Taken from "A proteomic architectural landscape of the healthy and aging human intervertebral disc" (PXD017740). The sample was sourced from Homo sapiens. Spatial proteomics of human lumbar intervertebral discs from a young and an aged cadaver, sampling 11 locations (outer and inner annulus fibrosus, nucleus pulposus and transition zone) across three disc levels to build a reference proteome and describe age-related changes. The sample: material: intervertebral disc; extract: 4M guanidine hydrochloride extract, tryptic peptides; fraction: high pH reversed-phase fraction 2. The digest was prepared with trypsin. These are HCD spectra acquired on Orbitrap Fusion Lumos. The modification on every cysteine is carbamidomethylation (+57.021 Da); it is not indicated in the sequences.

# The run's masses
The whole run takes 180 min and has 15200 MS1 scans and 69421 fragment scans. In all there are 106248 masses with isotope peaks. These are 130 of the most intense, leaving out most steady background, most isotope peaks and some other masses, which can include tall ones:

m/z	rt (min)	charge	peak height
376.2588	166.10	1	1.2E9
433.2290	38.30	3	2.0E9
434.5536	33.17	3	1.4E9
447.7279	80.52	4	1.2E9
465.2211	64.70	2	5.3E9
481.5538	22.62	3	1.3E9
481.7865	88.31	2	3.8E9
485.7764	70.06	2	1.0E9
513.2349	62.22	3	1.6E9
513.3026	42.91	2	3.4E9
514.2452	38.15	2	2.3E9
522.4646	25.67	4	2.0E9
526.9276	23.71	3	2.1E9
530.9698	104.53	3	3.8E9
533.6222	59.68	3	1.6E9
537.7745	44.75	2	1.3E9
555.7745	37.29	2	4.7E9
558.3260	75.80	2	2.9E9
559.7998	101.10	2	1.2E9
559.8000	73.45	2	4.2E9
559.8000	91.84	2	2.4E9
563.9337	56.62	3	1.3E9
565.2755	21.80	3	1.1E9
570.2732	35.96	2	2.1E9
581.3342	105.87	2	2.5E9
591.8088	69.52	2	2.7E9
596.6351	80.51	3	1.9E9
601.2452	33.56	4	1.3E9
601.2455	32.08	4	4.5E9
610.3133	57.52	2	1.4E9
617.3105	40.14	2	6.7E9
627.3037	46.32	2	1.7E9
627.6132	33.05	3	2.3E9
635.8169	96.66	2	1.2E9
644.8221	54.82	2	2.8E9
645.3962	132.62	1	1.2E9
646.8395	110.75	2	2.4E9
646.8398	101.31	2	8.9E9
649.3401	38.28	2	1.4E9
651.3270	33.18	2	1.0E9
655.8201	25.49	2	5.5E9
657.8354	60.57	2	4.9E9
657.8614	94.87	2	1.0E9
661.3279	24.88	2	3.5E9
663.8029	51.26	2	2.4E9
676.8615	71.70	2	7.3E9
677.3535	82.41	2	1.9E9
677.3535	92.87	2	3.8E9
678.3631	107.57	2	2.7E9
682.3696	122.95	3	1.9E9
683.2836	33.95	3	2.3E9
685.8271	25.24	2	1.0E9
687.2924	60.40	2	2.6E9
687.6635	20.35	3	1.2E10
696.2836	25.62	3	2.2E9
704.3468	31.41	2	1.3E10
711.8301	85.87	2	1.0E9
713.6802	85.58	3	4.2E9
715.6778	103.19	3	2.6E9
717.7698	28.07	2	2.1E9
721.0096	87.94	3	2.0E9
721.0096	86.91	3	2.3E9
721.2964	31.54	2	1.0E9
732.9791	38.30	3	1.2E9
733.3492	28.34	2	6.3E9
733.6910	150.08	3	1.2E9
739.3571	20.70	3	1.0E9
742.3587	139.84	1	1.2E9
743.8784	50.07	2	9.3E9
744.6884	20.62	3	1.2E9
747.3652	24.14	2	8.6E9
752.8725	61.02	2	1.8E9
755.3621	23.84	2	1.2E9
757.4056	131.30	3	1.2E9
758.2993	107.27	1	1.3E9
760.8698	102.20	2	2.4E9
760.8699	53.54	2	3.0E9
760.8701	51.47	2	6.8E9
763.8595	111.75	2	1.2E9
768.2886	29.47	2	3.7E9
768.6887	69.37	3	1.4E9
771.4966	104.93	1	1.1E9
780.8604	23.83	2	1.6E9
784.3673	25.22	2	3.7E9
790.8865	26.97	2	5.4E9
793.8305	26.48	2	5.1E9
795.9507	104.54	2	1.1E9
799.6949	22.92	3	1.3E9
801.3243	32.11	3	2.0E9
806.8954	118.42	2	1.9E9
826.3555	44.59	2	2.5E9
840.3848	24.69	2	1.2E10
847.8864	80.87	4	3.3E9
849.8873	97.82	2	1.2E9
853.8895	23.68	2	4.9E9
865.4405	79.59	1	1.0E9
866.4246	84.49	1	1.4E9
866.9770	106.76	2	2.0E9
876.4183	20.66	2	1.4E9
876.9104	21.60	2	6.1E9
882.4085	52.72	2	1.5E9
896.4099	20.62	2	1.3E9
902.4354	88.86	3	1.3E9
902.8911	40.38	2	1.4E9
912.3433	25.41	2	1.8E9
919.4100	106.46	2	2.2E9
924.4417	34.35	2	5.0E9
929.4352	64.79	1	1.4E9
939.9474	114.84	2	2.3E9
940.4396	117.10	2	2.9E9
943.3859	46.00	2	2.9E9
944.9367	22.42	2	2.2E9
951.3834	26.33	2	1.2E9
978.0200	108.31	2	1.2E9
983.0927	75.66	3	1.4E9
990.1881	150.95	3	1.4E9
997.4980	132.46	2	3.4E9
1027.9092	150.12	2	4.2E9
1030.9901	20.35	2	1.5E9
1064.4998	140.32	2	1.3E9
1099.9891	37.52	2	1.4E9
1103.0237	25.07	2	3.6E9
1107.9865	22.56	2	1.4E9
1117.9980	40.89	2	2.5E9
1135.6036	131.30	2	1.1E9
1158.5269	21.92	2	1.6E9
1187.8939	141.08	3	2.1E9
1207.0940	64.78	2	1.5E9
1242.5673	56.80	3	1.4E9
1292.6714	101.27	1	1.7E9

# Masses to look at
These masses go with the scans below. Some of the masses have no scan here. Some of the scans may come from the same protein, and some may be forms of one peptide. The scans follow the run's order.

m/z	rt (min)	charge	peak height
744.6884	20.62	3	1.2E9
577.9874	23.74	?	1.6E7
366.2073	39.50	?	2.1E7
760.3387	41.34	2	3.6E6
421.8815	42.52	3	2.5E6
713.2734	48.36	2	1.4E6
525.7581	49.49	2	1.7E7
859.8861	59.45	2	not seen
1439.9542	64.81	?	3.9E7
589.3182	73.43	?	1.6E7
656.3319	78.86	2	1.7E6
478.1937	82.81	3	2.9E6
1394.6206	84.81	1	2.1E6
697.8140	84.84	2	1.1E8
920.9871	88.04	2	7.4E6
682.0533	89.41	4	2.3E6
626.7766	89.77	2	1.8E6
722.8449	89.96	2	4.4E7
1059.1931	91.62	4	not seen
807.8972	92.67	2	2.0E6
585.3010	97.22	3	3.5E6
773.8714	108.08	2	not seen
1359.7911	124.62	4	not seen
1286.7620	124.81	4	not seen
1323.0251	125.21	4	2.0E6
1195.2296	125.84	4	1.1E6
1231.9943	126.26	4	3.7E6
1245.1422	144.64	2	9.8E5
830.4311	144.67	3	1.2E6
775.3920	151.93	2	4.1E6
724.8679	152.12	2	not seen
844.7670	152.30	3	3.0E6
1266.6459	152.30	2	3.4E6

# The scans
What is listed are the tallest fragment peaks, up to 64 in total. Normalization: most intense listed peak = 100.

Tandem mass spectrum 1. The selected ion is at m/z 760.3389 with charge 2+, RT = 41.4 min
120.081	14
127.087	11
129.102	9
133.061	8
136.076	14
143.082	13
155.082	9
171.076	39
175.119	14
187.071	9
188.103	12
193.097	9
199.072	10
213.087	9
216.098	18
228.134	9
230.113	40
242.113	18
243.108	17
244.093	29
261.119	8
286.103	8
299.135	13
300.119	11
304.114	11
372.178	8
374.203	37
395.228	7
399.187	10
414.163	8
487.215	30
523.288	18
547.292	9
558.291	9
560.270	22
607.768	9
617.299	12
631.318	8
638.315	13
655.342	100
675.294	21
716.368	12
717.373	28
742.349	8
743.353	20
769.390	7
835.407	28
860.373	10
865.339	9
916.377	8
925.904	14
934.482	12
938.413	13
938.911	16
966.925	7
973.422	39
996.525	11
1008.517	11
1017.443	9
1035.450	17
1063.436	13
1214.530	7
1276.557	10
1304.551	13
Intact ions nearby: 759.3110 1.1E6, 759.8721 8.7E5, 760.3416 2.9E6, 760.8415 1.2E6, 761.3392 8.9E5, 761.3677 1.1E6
Peptide call: STDTSCVNPPTVQN, probability 90%
Marked peaks:
m/z 133.061: y1
m/z 171.076: b2-H2O
m/z 243.108: y2-H2O
m/z 244.093: y2-NH3
m/z 261.119: y2
m/z 286.103: b3-H2O
m/z 304.114: b3
m/z 395.228: int PPTV
m/z 523.288: int PPTVQ
m/z 558.291: y5
m/z 638.315: y6-NH3
m/z 655.342: y6
m/z 769.390: y7
m/z 865.339: b8

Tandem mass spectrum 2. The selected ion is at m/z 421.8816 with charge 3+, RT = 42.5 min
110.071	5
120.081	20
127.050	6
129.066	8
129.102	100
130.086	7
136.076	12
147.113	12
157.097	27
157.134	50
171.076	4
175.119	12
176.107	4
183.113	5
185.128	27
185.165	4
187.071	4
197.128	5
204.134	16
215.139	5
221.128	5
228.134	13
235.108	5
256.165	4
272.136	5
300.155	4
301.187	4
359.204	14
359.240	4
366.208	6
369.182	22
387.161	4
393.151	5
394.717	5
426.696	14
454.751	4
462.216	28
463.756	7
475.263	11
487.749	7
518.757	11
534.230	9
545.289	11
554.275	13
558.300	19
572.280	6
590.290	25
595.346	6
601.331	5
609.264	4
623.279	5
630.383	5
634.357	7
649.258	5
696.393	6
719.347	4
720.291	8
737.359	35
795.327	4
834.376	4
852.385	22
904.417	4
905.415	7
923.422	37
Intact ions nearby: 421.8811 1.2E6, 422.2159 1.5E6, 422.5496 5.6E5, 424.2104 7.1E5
Peptide call: GVALADFN[Deamidated]RDGK, probability 99%
Marked peaks:
m/z 120.081: immonium F
m/z 129.102: a2
m/z 130.086: y1-NH3
m/z 147.113: y1
m/z 157.097: b2
m/z 157.134: int AL-CO
m/z 185.128: int AL
m/z 187.071: int AD
m/z 204.134: y2
m/z 228.134: b3
m/z 256.165: int ALA
m/z 272.136: int N[Deamidated]R
m/z 300.155: int LAD
m/z 369.182: y6^2+
m/z 387.161: int N[Deamidated]RD
m/z 426.696: y7^2+
m/z 462.216: y8^2+
m/z 475.263: y4
m/z 518.757: y9^2+
m/z 534.230: int DFN[Deamidated]R
m/z 554.275: y10^2+
m/z 572.280: y5-H2O
m/z 590.290: y5
m/z 719.347: y6-H2O
m/z 737.359: y6
m/z 834.376: y7-H2O
m/z 852.385: y7
m/z 905.415: y8-H2O
m/z 923.422: y8

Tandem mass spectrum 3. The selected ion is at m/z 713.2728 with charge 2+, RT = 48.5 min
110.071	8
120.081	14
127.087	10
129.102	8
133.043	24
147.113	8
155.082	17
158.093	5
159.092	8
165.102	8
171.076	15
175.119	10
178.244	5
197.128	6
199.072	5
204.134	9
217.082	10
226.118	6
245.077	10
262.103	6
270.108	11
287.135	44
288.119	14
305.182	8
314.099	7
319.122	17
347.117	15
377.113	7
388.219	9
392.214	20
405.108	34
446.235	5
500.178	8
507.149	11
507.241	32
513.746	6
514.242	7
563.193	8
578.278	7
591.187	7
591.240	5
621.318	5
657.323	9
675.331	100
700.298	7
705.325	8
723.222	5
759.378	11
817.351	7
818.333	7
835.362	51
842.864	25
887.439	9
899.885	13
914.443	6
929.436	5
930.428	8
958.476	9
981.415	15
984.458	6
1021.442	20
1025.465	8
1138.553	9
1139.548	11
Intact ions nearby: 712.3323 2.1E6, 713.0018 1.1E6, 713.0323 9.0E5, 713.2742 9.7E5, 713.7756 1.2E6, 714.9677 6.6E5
Peptide call: DECWCPAN[Deamidated]STGK, probability 99%
Marked peaks:
m/z 129.102: y1-H2O
m/z 133.043: immonium C(cam)
m/z 147.113: y1
m/z 159.092: immonium W
m/z 204.134: y2
m/z 217.082: a2
m/z 245.077: b2
m/z 305.182: y3
m/z 319.122: int CW-CO
m/z 347.117: int CW
m/z 377.113: a3
m/z 392.214: y4
m/z 405.108: b3
m/z 507.149: int CWC
m/z 507.241: y5
m/z 563.193: a4
m/z 578.278: y6
m/z 591.187: b4
m/z 591.240: y10^2+
m/z 657.323: y7-H2O
m/z 675.331: y7
m/z 817.351: y8-H2O
m/z 818.333: y8-NH3
m/z 835.362: y8
m/z 1021.442: y9

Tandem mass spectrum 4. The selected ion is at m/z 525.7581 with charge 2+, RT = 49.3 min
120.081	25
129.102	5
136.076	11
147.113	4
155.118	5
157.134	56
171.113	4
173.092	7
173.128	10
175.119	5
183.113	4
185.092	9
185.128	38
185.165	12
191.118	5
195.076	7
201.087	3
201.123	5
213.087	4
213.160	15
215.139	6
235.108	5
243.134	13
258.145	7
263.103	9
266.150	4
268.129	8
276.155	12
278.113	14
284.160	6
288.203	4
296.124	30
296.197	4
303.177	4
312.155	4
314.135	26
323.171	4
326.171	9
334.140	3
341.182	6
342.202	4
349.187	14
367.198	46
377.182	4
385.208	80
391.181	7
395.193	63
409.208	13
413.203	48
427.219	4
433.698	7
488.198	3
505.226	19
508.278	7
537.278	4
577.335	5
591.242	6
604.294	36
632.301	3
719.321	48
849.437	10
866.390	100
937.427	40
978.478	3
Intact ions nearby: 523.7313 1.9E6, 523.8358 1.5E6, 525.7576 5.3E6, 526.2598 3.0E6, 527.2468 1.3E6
Peptide call: LAFDVNDEK, probability 99%
Marked peaks:
m/z 120.081: immonium F
m/z 129.102: y1-H2O
m/z 147.113: y1
m/z 157.134: a2
m/z 185.128: b2
m/z 235.108: int FD-CO
m/z 258.145: y2-H2O
m/z 263.103: int FD
m/z 276.155: y2
m/z 334.140: int AFD
m/z 391.181: y3
m/z 433.698: y7^2+
m/z 488.198: y4-NH3
m/z 505.226: y4
m/z 604.294: y5
m/z 719.321: y6
m/z 866.390: y7
m/z 937.427: y8

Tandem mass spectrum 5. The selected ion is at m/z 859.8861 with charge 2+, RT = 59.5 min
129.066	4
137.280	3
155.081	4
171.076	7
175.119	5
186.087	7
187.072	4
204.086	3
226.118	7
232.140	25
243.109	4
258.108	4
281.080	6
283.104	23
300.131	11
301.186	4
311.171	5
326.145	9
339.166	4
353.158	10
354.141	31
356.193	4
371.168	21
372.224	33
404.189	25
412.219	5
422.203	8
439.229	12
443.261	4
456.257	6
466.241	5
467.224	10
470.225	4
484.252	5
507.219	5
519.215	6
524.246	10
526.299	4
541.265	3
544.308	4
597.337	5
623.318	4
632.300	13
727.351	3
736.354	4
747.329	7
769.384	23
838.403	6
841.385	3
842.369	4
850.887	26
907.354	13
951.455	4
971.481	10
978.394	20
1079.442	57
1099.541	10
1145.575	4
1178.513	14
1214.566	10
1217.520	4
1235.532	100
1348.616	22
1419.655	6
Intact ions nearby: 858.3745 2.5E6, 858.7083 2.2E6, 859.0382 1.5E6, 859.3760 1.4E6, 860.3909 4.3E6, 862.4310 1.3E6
Peptide call: QGNAIGVTACDIDGDGR, probability 90%
Marked peaks:
m/z 175.119: y1
m/z 186.087: b2
m/z 232.140: y2
m/z 243.109: int GNA
m/z 283.104: b3-NH3
m/z 300.131: b3
m/z 353.158: b4-H2O
m/z 354.141: b4-NH3
m/z 356.193: int GNAI
m/z 371.168: b4
m/z 404.189: y4
m/z 456.257: a5
m/z 466.241: b5-H2O
m/z 467.224: b5-NH3
m/z 484.252: b5
m/z 519.215: y5
m/z 524.246: b6-NH3
m/z 623.318: b7-NH3
m/z 632.300: y6
m/z 747.329: y7
m/z 850.887: precursor-H2O^2+
m/z 907.354: y8
m/z 978.394: y9
m/z 1079.442: y10
m/z 1178.513: y11
m/z 1217.520: y12-H2O
m/z 1235.532: y12
m/z 1348.616: y13
m/z 1419.655: y14

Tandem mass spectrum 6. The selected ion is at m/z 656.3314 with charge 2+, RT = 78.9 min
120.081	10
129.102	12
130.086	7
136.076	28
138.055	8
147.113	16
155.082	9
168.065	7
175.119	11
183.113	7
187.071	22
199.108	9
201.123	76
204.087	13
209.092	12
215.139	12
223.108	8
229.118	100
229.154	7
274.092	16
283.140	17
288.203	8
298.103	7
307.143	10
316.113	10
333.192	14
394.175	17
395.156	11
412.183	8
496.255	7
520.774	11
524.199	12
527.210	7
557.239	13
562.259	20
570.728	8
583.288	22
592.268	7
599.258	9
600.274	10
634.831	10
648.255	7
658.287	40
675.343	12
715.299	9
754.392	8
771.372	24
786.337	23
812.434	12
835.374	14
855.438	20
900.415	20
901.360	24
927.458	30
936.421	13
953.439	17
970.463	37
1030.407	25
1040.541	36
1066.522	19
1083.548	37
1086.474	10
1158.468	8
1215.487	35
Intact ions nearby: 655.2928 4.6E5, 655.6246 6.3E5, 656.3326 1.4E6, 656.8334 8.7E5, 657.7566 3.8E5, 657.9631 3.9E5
Peptide call: VEIDTK[Carbamyl]SYWK, probability 70%; else VELDTK[Carbamyl]SYWK, probability 20%
Leucine and isoleucine cannot be told apart here.
Marked peaks for the first candidate:
m/z 129.102: y1-H2O
m/z 130.086: y1-NH3
m/z 136.076: immonium Y
m/z 147.113: y1
m/z 201.123: a2
m/z 229.118: b2
m/z 333.192: y2
m/z 496.255: y3
m/z 583.288: y4
m/z 754.392: y5
m/z 855.438: y6
m/z 953.439: y7-NH3
m/z 970.463: y7
m/z 1066.522: y8-NH3
m/z 1083.548: y8

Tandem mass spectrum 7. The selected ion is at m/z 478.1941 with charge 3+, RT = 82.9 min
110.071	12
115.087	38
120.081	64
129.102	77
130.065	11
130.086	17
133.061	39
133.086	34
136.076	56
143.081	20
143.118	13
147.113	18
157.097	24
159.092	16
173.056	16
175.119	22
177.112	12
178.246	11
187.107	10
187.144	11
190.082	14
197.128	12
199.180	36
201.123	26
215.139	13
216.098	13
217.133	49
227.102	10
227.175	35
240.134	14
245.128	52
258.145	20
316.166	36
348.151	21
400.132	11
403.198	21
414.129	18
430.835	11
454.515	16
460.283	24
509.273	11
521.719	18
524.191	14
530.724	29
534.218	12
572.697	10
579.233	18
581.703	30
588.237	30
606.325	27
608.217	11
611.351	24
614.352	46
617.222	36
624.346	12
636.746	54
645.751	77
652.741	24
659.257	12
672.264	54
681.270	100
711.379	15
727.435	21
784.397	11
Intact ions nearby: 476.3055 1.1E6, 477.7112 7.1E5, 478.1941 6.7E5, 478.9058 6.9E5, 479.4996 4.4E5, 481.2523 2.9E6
Peptide call: AADDTWEPFASGK with a calcium ion in place of two protons (+37.947 Da) (unlocalised), probability 90%
Marked peaks:
m/z 115.087: a2
m/z 120.081: immonium F
m/z 129.102: y1-H2O
m/z 130.086: y1-NH3
m/z 143.081: b2
m/z 147.113: y1
m/z 159.092: immonium W
m/z 187.107: y2-NH3
m/z 216.098: int ASG
m/z 316.166: int PFA
m/z 403.198: int PFAS
m/z 430.835: y11^3+
m/z 454.515: y12^3+
m/z 509.273: y5
m/z 521.719: y9-H2O^2+
m/z 530.724: y9^2+
m/z 579.233: y10-H2O^2+
m/z 588.237: y10^2+
m/z 606.325: y6
m/z 636.746: y11-H2O^2+
m/z 645.751: y11^2+
m/z 672.264: y12-H2O^2+
m/z 681.270: y12^2+

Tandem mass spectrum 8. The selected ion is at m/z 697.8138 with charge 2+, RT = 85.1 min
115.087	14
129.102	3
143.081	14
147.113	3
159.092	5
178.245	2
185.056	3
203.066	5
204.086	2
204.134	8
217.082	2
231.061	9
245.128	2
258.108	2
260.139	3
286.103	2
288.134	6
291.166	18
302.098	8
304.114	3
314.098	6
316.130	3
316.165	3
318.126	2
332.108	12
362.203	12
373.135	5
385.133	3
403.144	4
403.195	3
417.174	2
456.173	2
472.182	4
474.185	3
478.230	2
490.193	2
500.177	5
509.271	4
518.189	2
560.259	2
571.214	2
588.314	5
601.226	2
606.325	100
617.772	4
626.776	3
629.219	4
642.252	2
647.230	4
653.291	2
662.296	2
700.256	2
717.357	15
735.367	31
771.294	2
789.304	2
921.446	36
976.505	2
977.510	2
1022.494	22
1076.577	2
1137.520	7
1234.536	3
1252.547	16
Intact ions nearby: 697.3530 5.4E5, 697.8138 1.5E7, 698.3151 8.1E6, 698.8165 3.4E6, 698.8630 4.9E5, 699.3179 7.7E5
Against scan 7, the neutral mass is about 37.95 Da lighter. Recurring here: scan 7's b2, y1, y5 and y6. Shifted by that mass, divided by the ion's charge: scan 7's y11^2+ to 626.776, y12^2+ to 662.296.
Peptide call: AADDTWEPFASGK, probability 99%
Marked peaks:
m/z 115.087: a2
m/z 129.102: y1-H2O
m/z 143.081: b2
m/z 147.113: y1
m/z 159.092: immonium W
m/z 203.066: int DD-CO
m/z 204.134: y2
m/z 217.082: int DT
m/z 231.061: int DD
m/z 245.128: int PF
m/z 258.108: b3
m/z 260.139: int TW-CO
m/z 288.134: int TW
m/z 291.166: y3
m/z 302.098: int ADD
m/z 314.098: int DDT-H2O
m/z 316.130: int WE
m/z 316.165: int PFA
m/z 332.108: int DDT
m/z 362.203: y4
m/z 373.135: b4
m/z 403.144: int ADDT
m/z 403.195: int PFAS
m/z 417.174: int TWE
m/z 456.173: b5-H2O
m/z 474.185: b5
m/z 509.271: y5
m/z 518.189: int DDTW
m/z 560.259: y10-H2O^2+
m/z 588.314: y6-H2O
m/z 606.325: y6
m/z 617.772: y11-H2O^2+
m/z 626.776: y11^2+
m/z 642.252: b6-H2O
m/z 653.291: y12-H2O^2+
m/z 662.296: y12^2+
m/z 717.357: y7-H2O
m/z 735.367: y7
m/z 771.294: b7-H2O
m/z 789.304: b7
m/z 921.446: y8
m/z 1022.494: y9
m/z 1137.520: y10
m/z 1234.536: y11-H2O
m/z 1252.547: y11

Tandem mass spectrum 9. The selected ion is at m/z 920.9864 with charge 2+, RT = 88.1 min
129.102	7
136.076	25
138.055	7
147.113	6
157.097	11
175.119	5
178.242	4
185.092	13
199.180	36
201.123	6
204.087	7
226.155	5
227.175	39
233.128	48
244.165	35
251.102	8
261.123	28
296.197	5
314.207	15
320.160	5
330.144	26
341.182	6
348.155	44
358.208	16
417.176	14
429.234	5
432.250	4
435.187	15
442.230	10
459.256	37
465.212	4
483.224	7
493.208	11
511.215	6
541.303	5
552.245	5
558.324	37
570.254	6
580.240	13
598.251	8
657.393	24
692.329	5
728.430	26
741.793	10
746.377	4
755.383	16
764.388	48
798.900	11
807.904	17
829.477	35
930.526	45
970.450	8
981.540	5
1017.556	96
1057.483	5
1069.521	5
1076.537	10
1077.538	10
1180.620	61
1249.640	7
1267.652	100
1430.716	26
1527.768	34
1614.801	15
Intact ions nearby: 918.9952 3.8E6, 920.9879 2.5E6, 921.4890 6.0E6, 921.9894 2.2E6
Peptide call: LLSPYSYSTTAVVTNPK, probability 99%
Marked peaks:
m/z 129.102: y1-H2O
m/z 136.076: immonium Y
m/z 147.113: y1
m/z 157.097: int SP-CO
m/z 185.092: int SP
m/z 199.180: a2
m/z 201.123: int LS
m/z 226.155: y2-H2O
m/z 227.175: b2
m/z 233.128: int PY-CO
m/z 244.165: y2
m/z 251.102: int YS
m/z 261.123: int PY
m/z 296.197: b3-H2O
m/z 314.207: b3
m/z 330.144: int SPY-H2O
m/z 341.182: y3-NH3
m/z 348.155: int SPY
m/z 358.208: y3
m/z 435.187: int SPYS
m/z 442.230: y4-NH3
m/z 459.256: y4
m/z 511.215: int PYSY
m/z 541.303: y5-NH3
m/z 558.324: y5
m/z 598.251: int PYSYS
m/z 657.393: y6
m/z 728.430: y7
m/z 755.383: y14-H2O^2+
m/z 764.388: y14^2+
m/z 798.900: y15-H2O^2+
m/z 807.904: y15^2+
m/z 829.477: y8
m/z 930.526: y9
m/z 1017.556: y10
m/z 1180.620: y11
m/z 1249.640: y12-H2O
m/z 1267.652: y12
m/z 1430.716: y13
m/z 1527.768: y14
m/z 1614.801: y15

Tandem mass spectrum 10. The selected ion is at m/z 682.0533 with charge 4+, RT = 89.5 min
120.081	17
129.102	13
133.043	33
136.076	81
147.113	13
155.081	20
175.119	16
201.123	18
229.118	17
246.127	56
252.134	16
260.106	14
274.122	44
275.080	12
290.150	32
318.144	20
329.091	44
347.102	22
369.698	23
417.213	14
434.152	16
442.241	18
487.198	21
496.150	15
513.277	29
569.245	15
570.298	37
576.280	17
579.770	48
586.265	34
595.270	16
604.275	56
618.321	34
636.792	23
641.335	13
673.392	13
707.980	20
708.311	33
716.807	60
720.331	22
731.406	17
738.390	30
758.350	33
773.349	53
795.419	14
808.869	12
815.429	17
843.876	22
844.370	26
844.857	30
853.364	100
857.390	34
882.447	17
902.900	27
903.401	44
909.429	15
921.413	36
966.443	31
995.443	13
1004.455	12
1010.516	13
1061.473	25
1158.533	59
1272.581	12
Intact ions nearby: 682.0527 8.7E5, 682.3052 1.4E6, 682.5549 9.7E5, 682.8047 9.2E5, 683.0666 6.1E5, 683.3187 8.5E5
Peptide call: not identified

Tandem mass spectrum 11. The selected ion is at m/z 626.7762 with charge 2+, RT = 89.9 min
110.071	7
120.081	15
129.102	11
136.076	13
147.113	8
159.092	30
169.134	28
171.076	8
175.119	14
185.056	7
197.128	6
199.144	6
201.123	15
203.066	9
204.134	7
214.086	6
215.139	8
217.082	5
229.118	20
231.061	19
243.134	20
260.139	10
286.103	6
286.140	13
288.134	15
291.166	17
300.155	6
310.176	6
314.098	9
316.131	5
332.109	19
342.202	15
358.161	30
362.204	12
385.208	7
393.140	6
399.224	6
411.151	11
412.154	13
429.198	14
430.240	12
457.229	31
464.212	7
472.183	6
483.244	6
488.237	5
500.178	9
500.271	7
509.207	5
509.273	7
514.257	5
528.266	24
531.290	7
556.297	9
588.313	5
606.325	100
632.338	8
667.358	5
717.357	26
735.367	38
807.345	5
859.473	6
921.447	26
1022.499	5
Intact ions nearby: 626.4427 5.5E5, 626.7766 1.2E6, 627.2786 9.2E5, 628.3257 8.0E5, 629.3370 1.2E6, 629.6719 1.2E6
Compared with scan 8, this peptide measures about 142.08 Da lighter. The peaks in common include that scan's y2, y3, y4, y5, y6, y7, y8 and y9. Shifted by that mass: that scan's b4 to 231.061 (b2 here), b5 to 332.109 (b3 here).
Peptide call: DDTWEPFASGK, probability 99%
Marked peaks:
m/z 120.081: immonium F
m/z 129.102: y1-H2O
m/z 147.113: y1
m/z 159.092: immonium W
m/z 203.066: a2
m/z 204.134: y2
m/z 217.082: int DT
m/z 231.061: b2
m/z 260.139: int TW-CO
m/z 288.134: int TW
m/z 291.166: y3
m/z 314.098: b3-H2O
m/z 316.131: int WE
m/z 332.109: b3
m/z 362.204: y4
m/z 500.178: b4-H2O
m/z 509.273: y5
m/z 588.313: y6-H2O
m/z 606.325: y6
m/z 717.357: y7-H2O
m/z 735.367: y7
m/z 921.447: y8
m/z 1022.499: y9

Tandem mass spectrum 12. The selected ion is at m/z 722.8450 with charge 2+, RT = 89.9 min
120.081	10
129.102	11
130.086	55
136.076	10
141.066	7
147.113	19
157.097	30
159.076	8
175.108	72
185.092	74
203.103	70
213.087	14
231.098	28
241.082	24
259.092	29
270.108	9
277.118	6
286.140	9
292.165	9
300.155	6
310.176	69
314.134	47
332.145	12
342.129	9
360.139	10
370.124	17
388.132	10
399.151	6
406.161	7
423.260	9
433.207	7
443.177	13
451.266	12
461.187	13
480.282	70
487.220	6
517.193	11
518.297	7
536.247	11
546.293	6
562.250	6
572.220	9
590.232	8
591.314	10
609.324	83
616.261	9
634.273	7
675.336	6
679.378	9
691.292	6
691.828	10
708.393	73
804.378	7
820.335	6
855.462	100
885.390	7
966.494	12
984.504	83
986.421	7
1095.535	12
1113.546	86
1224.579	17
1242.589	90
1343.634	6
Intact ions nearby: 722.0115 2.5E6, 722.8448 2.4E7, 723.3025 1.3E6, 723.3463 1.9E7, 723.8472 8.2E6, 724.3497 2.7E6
Peptide call: TTEEEFVEGIYK, probability 99%
Marked peaks:
m/z 120.081: immonium F
m/z 129.102: y1-H2O
m/z 130.086: y1-NH3
m/z 136.076: immonium Y
m/z 147.113: y1
m/z 175.108: a2
m/z 185.092: b2-H2O
m/z 203.103: b2
m/z 213.087: int TE-H2O
m/z 231.098: int TE
m/z 241.082: int EE-H2O
m/z 259.092: int EE
m/z 277.118: int EF
m/z 286.140: int VEG
m/z 292.165: y2-H2O
m/z 300.155: int EGI
m/z 310.176: y2
m/z 314.134: b3-H2O
m/z 332.145: b3
m/z 342.129: int TEE-H2O
m/z 360.139: int TEE
m/z 370.124: int EEE-H2O
m/z 388.132: int EEE
m/z 406.161: int EEF
m/z 423.260: y3
m/z 433.207: int FVEG
m/z 443.177: b4-H2O
m/z 461.187: b4
m/z 480.282: y4
m/z 572.220: b5-H2O
m/z 590.232: b5
m/z 591.314: y5-H2O
m/z 609.324: y5
m/z 708.393: y6
m/z 855.462: y7
m/z 966.494: y8-H2O
m/z 984.504: y8
m/z 1095.535: y9-H2O
m/z 1113.546: y9
m/z 1224.579: y10-H2O
m/z 1242.589: y10
m/z 1343.634: y11

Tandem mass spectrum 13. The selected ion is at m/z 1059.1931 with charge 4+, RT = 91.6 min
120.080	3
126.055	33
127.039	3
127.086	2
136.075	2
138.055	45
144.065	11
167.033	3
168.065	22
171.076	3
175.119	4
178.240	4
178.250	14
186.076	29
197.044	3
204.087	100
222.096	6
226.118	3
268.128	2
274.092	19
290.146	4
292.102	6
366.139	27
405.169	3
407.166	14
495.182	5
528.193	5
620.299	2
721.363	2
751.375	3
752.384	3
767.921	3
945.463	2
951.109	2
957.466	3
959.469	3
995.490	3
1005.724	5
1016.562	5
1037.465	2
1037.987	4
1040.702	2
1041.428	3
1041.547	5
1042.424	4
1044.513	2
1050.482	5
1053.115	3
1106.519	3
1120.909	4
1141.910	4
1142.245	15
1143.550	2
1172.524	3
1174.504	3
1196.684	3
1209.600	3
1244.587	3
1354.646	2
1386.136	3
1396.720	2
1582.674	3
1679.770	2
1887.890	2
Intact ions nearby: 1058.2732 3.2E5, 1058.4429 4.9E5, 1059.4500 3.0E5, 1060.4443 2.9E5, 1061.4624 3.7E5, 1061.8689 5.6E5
Peptide call: not identified

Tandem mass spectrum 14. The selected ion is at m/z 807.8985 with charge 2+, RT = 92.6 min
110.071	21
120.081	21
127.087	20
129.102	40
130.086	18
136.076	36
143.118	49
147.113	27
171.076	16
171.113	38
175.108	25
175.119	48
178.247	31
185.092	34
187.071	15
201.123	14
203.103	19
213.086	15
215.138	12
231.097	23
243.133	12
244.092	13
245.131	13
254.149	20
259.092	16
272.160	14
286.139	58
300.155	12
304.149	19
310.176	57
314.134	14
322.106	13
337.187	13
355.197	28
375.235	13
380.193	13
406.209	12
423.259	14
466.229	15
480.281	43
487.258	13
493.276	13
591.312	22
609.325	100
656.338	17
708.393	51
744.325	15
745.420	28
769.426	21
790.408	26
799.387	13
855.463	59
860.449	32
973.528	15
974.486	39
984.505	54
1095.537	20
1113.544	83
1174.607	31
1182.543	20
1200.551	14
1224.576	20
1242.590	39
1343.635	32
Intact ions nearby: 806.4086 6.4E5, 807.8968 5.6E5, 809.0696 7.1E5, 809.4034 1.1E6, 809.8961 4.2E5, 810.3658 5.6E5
Compared with scan 12, this peptide measures about 170.11 Da heavier. Shared peaks include scan 12's y4, y5, y6, y7, y8, y9, y10 and y11.
Peptide call: GLTTEEEFVEGIYK, probability 99%
Marked peaks:
m/z 120.081: immonium F
m/z 129.102: y1-H2O
m/z 130.086: y1-NH3
m/z 136.076: immonium Y
m/z 143.118: a2
m/z 147.113: y1
m/z 171.113: b2
m/z 175.108: int TT-CO
m/z 185.092: int TT-H2O
m/z 187.071: int EG
m/z 203.103: int TT
m/z 213.086: int TE-H2O
m/z 215.138: int LT
m/z 231.097: int TE
m/z 254.149: b3-H2O
m/z 259.092: int EE
m/z 272.160: b3
m/z 286.139: int VEG
m/z 300.155: int EGI
m/z 310.176: y2
m/z 355.197: b4-H2O
m/z 423.259: y3
m/z 480.281: y4
m/z 591.312: y5-H2O
m/z 609.325: y5
m/z 708.393: y6
m/z 799.387: precursor-NH3^2+
m/z 855.463: y7
m/z 984.505: y8
m/z 1095.537: y9-H2O
m/z 1113.544: y9
m/z 1224.576: y10-H2O
m/z 1242.590: y10
m/z 1343.635: y11

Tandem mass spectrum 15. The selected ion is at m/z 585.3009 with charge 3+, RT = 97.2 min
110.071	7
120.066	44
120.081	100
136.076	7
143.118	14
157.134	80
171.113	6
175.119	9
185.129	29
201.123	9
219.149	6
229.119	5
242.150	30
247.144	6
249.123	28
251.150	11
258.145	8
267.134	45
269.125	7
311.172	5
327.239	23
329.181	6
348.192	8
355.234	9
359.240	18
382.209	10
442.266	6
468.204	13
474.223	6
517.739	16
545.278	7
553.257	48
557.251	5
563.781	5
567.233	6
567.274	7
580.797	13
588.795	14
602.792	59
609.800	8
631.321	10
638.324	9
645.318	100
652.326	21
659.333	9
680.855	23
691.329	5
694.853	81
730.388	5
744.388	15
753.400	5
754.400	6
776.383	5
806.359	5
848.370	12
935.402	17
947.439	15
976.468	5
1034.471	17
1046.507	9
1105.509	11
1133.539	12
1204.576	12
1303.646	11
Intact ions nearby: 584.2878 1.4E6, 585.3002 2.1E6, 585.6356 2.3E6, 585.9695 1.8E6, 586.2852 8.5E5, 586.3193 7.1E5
Peptide call: ALGISPFHEHAEVVFT, probability 99%
Marked peaks:
m/z 110.071: immonium H
m/z 120.066: y1
m/z 120.081: immonium F
m/z 143.118: int LG-CO
m/z 157.134: a2
m/z 171.113: int LG
m/z 185.129: b2
m/z 201.123: int IS
m/z 219.149: int VF-CO
m/z 229.119: int EV
m/z 242.150: b3
m/z 247.144: int VF
m/z 249.123: y2-H2O
m/z 258.145: int GIS
m/z 267.134: y2
m/z 327.239: a4
m/z 348.192: y3-H2O
m/z 355.234: b4
m/z 442.266: b5
m/z 545.278: b10^2+
m/z 580.797: b11^2+
m/z 645.318: b12^2+
m/z 691.329: y12-H2O^2+
m/z 694.853: b13^2+
m/z 744.388: b14^2+
m/z 776.383: y14-H2O^2+

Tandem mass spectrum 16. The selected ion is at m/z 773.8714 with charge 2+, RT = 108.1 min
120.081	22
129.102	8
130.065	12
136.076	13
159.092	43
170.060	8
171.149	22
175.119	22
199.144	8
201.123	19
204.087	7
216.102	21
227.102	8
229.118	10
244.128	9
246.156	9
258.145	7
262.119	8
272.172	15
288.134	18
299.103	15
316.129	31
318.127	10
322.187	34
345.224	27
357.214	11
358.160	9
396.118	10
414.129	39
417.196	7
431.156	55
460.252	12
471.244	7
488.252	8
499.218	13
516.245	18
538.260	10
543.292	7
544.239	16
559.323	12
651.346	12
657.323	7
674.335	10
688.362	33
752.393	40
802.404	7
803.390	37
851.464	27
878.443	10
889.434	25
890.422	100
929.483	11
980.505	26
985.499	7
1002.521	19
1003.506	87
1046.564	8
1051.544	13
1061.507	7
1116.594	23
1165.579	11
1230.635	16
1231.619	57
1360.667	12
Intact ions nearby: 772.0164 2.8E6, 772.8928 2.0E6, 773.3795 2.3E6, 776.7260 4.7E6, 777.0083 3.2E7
Peptide call: WEDILSDEVN[Deamidated]VAR, probability 99%
Marked peaks:
m/z 159.092: immonium W
m/z 175.119: y1
m/z 201.123: int LS
m/z 229.118: int DI
m/z 246.156: y2
m/z 288.134: a2
m/z 316.129: b2
m/z 345.224: y3
m/z 358.160: int EDI
m/z 431.156: b3
m/z 460.252: y4
m/z 471.244: int EDIL
m/z 516.245: a4
m/z 544.239: b4
m/z 559.323: y5
m/z 657.323: b5
m/z 688.362: y6
m/z 803.390: y7
m/z 890.422: y8
m/z 985.499: y9-H2O
m/z 1003.506: y9
m/z 1116.594: y10
m/z 1231.619: y11
m/z 1360.667: y12

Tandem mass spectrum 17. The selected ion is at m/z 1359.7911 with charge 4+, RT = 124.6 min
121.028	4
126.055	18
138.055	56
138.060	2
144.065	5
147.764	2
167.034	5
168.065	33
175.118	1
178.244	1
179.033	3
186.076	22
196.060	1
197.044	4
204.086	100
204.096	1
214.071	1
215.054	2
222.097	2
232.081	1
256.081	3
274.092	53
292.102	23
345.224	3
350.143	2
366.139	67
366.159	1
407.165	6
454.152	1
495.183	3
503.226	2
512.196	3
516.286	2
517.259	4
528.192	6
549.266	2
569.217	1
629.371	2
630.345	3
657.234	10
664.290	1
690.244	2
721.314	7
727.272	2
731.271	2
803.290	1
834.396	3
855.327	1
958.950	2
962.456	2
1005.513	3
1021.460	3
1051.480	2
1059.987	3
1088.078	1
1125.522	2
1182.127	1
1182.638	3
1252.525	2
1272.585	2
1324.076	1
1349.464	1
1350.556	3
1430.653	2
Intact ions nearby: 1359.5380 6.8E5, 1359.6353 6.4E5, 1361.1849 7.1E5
Peptide call: unidentified

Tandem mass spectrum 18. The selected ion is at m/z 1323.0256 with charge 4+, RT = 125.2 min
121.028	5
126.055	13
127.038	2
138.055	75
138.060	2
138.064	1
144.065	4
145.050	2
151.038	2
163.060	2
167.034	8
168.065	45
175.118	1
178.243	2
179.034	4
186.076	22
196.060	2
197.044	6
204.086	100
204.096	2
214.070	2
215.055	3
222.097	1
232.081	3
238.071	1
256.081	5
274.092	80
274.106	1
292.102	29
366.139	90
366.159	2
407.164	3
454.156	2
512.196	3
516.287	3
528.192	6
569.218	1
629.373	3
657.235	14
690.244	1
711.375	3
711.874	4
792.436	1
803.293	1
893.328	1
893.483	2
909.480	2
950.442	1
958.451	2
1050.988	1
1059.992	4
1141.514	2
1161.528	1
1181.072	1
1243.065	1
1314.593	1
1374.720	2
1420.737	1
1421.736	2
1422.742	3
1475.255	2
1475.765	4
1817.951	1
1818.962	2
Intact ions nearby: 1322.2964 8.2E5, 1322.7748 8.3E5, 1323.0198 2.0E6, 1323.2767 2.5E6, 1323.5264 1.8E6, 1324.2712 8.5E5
Peptide call: QDQCIYN[Glycan:HexNAc6Hex7Fuc1NeuAc3]TTYLNVQR at M+1, probability 90%
Marked peaks:
m/z 138.055: HexNAc fragment
m/z 144.065: HexNAc fragment
m/z 168.065: HexNAc-2H2O
m/z 175.118: y1
m/z 186.076: HexNAc-H2O
m/z 204.086: HexNAc
m/z 274.092: NeuAc-H2O
m/z 292.102: NeuAc
m/z 366.139: HexHexNAc
m/z 512.196: HexHexNAcFuc
m/z 516.287: y4
m/z 528.192: Hex2HexNAc
m/z 629.373: y5
m/z 657.235: HexHexNAcNeuAc
m/z 792.436: y6
m/z 893.483: y7
m/z 958.451: Y0^2+
m/z 1059.992: Y1^2+
m/z 1161.528: Y2^2+

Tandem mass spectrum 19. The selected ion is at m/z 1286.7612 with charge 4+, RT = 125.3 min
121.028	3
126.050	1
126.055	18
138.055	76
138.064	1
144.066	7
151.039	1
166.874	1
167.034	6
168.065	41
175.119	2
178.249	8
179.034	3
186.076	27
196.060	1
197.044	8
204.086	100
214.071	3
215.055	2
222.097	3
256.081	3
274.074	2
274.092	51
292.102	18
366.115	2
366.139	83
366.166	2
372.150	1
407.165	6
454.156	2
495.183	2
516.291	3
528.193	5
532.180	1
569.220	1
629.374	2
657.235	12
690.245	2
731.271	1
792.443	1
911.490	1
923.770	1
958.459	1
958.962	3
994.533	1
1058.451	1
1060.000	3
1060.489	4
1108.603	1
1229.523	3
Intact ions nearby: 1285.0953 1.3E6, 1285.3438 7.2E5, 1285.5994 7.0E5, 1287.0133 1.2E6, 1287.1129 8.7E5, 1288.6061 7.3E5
Peptide call: QDQCIYN[Glycan:HexNAc6Hex7NeuAc3]TTYLNVQR at M+2, probability 90%
Marked peaks:
m/z 138.055: HexNAc fragment
m/z 144.066: HexNAc fragment
m/z 168.065: HexNAc-2H2O
m/z 175.119: y1
m/z 186.076: HexNAc-H2O
m/z 204.086: HexNAc
m/z 274.092: NeuAc-H2O
m/z 292.102: NeuAc
m/z 366.139: HexHexNAc
m/z 366.166: int TTY
m/z 372.150: b3
m/z 516.291: y4
m/z 528.193: Hex2HexNAc
m/z 532.180: b4
m/z 629.374: y5
m/z 657.235: HexHexNAcNeuAc
m/z 792.443: y6
m/z 958.459: Y0^2+
m/z 958.962: Y0^2+ isotope
m/z 994.533: y8
m/z 1060.000: Y1^2+

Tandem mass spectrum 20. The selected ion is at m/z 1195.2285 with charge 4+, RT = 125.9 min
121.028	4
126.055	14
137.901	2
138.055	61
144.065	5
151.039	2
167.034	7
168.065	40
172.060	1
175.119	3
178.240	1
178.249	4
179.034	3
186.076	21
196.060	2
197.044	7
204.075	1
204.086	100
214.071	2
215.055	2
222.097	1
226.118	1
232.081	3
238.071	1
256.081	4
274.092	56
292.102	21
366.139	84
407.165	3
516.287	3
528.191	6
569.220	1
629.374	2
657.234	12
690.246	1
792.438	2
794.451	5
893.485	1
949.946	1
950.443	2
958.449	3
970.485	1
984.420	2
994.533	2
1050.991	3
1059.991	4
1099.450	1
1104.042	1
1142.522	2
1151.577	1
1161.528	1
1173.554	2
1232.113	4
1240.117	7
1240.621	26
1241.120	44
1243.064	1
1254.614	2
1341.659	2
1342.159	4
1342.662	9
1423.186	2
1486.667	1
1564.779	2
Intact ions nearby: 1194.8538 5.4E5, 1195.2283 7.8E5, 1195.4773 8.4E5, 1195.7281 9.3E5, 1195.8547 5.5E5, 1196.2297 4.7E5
Peptide call: QDQCIYN[Glycan:HexNAc5Hex6NeuAc3]TTYLNVQR at M+1, probability 90%
Marked peaks:
m/z 138.055: HexNAc fragment
m/z 144.065: HexNAc fragment
m/z 168.065: HexNAc-2H2O
m/z 175.119: y1
m/z 186.076: HexNAc-H2O
m/z 204.086: HexNAc
m/z 274.092: NeuAc-H2O
m/z 292.102: NeuAc
m/z 366.139: HexHexNAc
m/z 516.287: y4
m/z 528.191: Hex2HexNAc
m/z 629.374: y5
m/z 657.234: HexHexNAcNeuAc
m/z 792.438: y6
m/z 893.485: y7
m/z 958.449: Y0^2+
m/z 994.533: y8
m/z 1059.991: Y1^2+
m/z 1161.528: Y2^2+
m/z 1254.614: y10-NH3

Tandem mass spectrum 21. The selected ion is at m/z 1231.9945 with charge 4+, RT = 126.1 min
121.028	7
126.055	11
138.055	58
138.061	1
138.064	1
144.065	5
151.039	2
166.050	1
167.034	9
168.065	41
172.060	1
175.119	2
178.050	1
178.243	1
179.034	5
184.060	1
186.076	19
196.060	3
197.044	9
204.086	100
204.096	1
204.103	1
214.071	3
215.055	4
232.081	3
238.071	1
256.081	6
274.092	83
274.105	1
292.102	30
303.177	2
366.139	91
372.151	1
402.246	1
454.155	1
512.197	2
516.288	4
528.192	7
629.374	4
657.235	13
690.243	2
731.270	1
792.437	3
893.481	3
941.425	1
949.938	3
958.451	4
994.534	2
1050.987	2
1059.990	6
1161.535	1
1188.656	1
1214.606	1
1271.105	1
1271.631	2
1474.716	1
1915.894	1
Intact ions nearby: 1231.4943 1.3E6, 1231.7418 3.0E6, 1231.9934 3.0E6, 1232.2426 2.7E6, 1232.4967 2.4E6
Peptide call: QDQCIYN[Glycan:HexNAc5Hex6Fuc1NeuAc3]TTYLNVQR at M+2, probability 90%
Marked peaks:
m/z 138.055: HexNAc fragment
m/z 144.065: HexNAc fragment
m/z 168.065: HexNAc-2H2O
m/z 175.119: y1
m/z 186.076: HexNAc-H2O
m/z 204.086: HexNAc
m/z 274.092: NeuAc-H2O
m/z 292.102: NeuAc
m/z 303.177: y2
m/z 366.139: HexHexNAc
m/z 372.151: b3
m/z 402.246: y3
m/z 512.197: HexHexNAcFuc
m/z 516.288: y4
m/z 528.192: Hex2HexNAc
m/z 629.374: y5
m/z 657.235: HexHexNAcNeuAc
m/z 792.437: y6
m/z 893.481: y7
m/z 958.451: Y0^2+
m/z 994.534: y8
m/z 1059.990: Y1^2+
m/z 1161.535: Y2^2+
m/z 1271.631: y10
m/z 1915.894: Y0

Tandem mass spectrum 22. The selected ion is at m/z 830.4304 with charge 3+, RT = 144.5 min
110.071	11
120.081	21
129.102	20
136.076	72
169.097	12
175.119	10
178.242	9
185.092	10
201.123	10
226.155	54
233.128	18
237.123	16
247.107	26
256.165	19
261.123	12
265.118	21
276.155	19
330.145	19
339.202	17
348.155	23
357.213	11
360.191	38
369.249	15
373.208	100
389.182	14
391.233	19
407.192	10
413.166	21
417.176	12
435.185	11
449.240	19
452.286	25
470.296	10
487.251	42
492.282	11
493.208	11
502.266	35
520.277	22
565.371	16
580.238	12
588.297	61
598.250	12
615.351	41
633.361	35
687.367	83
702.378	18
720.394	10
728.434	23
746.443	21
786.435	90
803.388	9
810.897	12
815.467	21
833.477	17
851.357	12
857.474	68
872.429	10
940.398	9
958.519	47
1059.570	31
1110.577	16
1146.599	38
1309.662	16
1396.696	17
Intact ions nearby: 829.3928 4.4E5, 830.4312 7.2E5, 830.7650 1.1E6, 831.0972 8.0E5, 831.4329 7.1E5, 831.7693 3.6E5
Peptide call: YTIAALLSPYSYSTTAVVTNPKE, probability 99%
Marked peaks:
m/z 136.076: immonium Y
m/z 185.092: int SP
m/z 201.123: int LS
m/z 226.155: int PK
m/z 233.128: int PY-CO
m/z 237.123: a2
m/z 247.107: b2-H2O
m/z 256.165: int IAA
m/z 261.123: int PY
m/z 265.118: b2
m/z 276.155: y2
m/z 330.145: int SPY-H2O
m/z 348.155: int SPY
m/z 357.213: int TIAA
m/z 360.191: b3-H2O
m/z 369.249: int IAAL
m/z 373.208: y3
m/z 435.185: int SPYS
m/z 449.240: b4
m/z 487.251: y4
m/z 492.282: a5
m/z 502.266: b5-H2O
m/z 520.277: b5
m/z 588.297: y5
m/z 598.250: int PYSYS
m/z 615.351: b6-H2O
m/z 633.361: b6
m/z 687.367: y6
m/z 728.434: b7-H2O
m/z 746.443: b7
m/z 786.435: y7
m/z 815.467: b8-H2O
m/z 833.477: b8
m/z 857.474: y8
m/z 872.429: y16^2+
m/z 958.519: y9
m/z 1059.570: y10
m/z 1146.599: y11
m/z 1309.662: y12
m/z 1396.696: y13

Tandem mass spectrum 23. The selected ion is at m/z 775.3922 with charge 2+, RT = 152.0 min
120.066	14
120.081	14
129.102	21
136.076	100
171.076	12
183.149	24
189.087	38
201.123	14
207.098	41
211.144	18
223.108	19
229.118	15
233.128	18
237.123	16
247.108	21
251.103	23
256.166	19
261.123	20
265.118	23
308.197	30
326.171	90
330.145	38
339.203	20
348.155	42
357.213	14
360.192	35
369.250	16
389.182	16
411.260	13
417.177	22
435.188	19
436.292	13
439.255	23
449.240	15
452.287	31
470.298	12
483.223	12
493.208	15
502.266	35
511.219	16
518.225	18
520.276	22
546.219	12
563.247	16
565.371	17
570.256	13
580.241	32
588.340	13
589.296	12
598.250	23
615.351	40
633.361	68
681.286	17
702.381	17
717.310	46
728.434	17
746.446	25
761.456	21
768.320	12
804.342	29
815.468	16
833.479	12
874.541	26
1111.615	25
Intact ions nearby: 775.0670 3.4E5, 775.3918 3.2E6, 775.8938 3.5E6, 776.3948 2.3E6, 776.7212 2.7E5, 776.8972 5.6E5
Relative to scan 22, the neutral mass is about 939.50 Da lighter. The peaks in common include that scan's b2, b4, b5, b6, b7 and b8. Moved by the same mass: scan 22's y10 to 120.066 (y1 here), y11 to 207.098 (y2 here).
Peptide call: YTIAALLSPYSYST, probability 99%
Marked peaks:
m/z 120.066: y1
m/z 136.076: immonium Y
m/z 189.087: y2-H2O
m/z 207.098: y2
m/z 237.123: a2
m/z 247.108: b2-H2O
m/z 256.166: int IAA
m/z 265.118: b2
m/z 330.145: int SPY-H2O
m/z 348.155: int SPY
m/z 357.213: int TIAA
m/z 360.192: b3-H2O
m/z 369.250: int IAAL
m/z 411.260: int LLSP
m/z 435.188: int SPYS
m/z 449.240: b4
m/z 502.266: b5-H2O
m/z 511.219: int PYSY
m/z 520.276: b5
m/z 598.250: int PYSYS
m/z 615.351: b6-H2O
m/z 633.361: b6
m/z 717.310: y6
m/z 728.434: b7-H2O
m/z 746.446: b7
m/z 804.342: y7
m/z 815.468: b8-H2O
m/z 833.479: b8

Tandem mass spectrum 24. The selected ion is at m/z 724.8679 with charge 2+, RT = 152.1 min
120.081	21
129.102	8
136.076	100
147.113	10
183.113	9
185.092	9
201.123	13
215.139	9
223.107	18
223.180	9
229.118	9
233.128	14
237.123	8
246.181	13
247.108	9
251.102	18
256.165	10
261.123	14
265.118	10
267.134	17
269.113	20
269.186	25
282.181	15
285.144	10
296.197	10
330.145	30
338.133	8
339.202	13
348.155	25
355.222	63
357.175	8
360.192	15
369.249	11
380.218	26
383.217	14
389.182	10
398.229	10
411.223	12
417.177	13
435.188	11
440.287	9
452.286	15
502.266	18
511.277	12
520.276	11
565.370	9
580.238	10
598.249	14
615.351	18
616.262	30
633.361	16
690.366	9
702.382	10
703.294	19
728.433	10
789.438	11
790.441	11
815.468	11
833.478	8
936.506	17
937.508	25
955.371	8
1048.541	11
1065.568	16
Relative to scan 23, the neutral mass is about 101.05 Da lighter. Shared peaks include that scan's b2, b5, b6 and b8. Moved by the same mass: scan 23's y6 to 616.262 (y5 here), y7 to 703.294 (y6 here).
Peptide call: YTIAALLSPYSYS, probability 99%
Marked peaks:
m/z 136.076: immonium Y
m/z 237.123: a2
m/z 247.108: b2-H2O
m/z 251.102: y2-H2O
m/z 256.165: int IAA
m/z 265.118: b2
m/z 269.113: y2
m/z 330.145: int SPY-H2O
m/z 338.133: y3-H2O
m/z 348.155: int SPY
m/z 360.192: b3-H2O
m/z 369.249: int IAAL
m/z 435.188: int SPYS
m/z 502.266: b5-H2O
m/z 520.276: b5
m/z 598.249: y5-H2O
m/z 615.351: b6-H2O
m/z 616.262: y5
m/z 633.361: b6
m/z 703.294: y6
m/z 728.433: b7-H2O
m/z 815.468: b8-H2O
m/z 833.478: b8

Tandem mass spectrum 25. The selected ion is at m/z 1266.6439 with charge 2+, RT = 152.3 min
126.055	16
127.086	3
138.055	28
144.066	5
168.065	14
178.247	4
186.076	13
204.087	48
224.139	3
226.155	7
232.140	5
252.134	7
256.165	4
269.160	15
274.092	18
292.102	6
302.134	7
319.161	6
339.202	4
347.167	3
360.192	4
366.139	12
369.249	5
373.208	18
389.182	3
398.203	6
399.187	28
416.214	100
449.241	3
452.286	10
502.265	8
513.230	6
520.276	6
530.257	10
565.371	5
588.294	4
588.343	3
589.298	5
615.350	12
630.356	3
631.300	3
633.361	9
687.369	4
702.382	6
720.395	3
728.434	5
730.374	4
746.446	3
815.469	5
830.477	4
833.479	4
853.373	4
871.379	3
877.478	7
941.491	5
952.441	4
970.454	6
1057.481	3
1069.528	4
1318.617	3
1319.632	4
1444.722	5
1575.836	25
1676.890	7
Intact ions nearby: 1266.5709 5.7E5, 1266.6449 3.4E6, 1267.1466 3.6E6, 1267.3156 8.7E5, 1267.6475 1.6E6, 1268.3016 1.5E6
Peptide call: YTIAALLSPYSYSTTAVVTNPK[Carbamyl]E, probability 40%
Marked peaks:
m/z 256.165: int IAA
m/z 302.134: y2-NH3
m/z 319.161: y2
m/z 360.192: b3-H2O
m/z 369.249: int IAAL
m/z 373.208: int TTAV
m/z 398.203: y3-H2O
m/z 399.187: y3-NH3
m/z 416.214: y3
m/z 449.241: b4
m/z 502.265: b5-H2O
m/z 513.230: y4-NH3
m/z 520.276: b5
m/z 530.257: y4
m/z 615.350: b6-H2O
m/z 631.300: y5
m/z 633.361: b6
m/z 728.434: b7-H2O
m/z 730.374: y6
m/z 746.446: b7
m/z 815.469: b8-H2O
m/z 833.479: b8
m/z 1069.528: y20-NH3^2+

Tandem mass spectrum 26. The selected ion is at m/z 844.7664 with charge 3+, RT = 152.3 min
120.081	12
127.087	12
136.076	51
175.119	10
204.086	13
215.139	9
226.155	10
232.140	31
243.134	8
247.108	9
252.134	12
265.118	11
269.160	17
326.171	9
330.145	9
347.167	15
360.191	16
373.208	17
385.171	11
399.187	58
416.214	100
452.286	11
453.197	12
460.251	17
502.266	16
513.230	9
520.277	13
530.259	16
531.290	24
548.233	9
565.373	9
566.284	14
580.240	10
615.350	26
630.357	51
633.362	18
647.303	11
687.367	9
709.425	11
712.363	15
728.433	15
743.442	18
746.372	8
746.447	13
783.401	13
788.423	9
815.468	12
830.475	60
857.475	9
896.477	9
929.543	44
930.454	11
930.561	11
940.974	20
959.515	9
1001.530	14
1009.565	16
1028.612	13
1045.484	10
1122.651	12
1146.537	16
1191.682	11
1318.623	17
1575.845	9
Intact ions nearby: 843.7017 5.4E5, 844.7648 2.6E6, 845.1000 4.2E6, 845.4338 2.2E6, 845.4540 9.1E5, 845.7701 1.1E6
Peptide call: YTIAALLSPYSYSTTAVVTNPK[Carbamyl]E, probability 40%
Marked peaks:
m/z 136.076: immonium Y
m/z 247.108: b2-H2O
m/z 265.118: b2
m/z 360.191: b3-H2O
m/z 373.208: int TTAV
m/z 399.187: y3-NH3
m/z 416.214: y3
m/z 453.197: int YSTT
m/z 502.266: b5-H2O
m/z 513.230: y4-NH3
m/z 520.277: b5
m/z 530.259: y4
m/z 615.350: b6-H2O
m/z 633.362: b6
m/z 712.363: y6-H2O
m/z 728.433: b7-H2O
m/z 746.447: b7
m/z 815.468: b8-H2O
m/z 1001.530: y9

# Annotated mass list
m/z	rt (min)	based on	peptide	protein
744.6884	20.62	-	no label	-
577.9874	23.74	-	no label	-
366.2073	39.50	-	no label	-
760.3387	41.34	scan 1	STDTSCVNPPTVQN	CFHR1
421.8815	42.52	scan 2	GVALADFN[Deamidated]RDGK	CRTAC1
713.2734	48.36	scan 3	DECWCPAN[Deamidated]STGK	LTBP2
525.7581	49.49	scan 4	LAFDVNDEK	ORM1
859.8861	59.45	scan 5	QGNAIGVTACDIDGDGR	CRTAC1
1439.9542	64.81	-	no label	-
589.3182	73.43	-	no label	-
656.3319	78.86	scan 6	VEIDTK[Carbamyl]SYWK (I or L uncertain)	TTR
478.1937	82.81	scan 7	AADDTWEPFASGK with a calcium ion in place of two protons (+37.947 Da); the site is not settled	TTR
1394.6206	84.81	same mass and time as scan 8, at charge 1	AADDTWEPFASGK	TTR
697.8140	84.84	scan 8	AADDTWEPFASGK	TTR
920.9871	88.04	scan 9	LLSPYSYSTTAVVTNPK	TTR
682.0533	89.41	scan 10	no label	-
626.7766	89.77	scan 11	DDTWEPFASGK	TTR
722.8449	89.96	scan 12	TTEEEFVEGIYK	TTR
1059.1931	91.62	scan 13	no label	-
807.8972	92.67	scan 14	GLTTEEEFVEGIYK	TTR
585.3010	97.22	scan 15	ALGISPFHEHAEVVFT	TTR
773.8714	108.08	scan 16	WEDILSDEVN[Deamidated]VAR	CRTAC1
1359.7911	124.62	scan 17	no label	-
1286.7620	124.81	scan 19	QDQCIYN[Glycan:HexNAc6Hex7NeuAc3]TTYLNVQR at M+2	ORM1
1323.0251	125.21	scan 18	QDQCIYN[Glycan:HexNAc6Hex7Fuc1NeuAc3]TTYLNVQR at M+1	ORM1
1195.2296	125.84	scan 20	QDQCIYN[Glycan:HexNAc5Hex6NeuAc3]TTYLNVQR at M+1	ORM1
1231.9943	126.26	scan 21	QDQCIYN[Glycan:HexNAc5Hex6Fuc1NeuAc3]TTYLNVQR at M+2	ORM1
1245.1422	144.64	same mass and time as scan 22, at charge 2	YTIAALLSPYSYSTTAVVTNPKE	TTR
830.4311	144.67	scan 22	YTIAALLSPYSYSTTAVVTNPKE	TTR
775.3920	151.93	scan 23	YTIAALLSPYSYST	TTR
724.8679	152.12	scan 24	YTIAALLSPYSYS	TTR
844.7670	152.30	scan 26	YTIAALLSPYSYSTTAVVTNPK[Carbamyl]E (only a guess)	TTR, if the peptide is right
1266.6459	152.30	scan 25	YTIAALLSPYSYSTTAVVTNPK[Carbamyl]E (only a guess)	TTR, if the peptide is right

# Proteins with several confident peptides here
- Scans 2, 5 and 16: 3 peptides of Cartilage acidic protein 1 (CRTAC1, Q9NQ79). These scans cover residues 111-127, 157-169 and 294-305 of its 661 residues.
- Scans 4, 18, 19, 20 and 21: 2 peptides of Alpha-1-acid glycoprotein 1 (ORM1, P02763). These scans cover residues 87-101 and 130-138 of its 201 residues.
- Scans 6, 7, 8, 9, 11, 12, 14, 15, 22, 23 and 24: 10 peptides of Transthyretin (TTR, P02766). These scans cover residues 56-68, 77-116 and 125-147 of its 147 residues. Scans 25 and 26 may belong here too.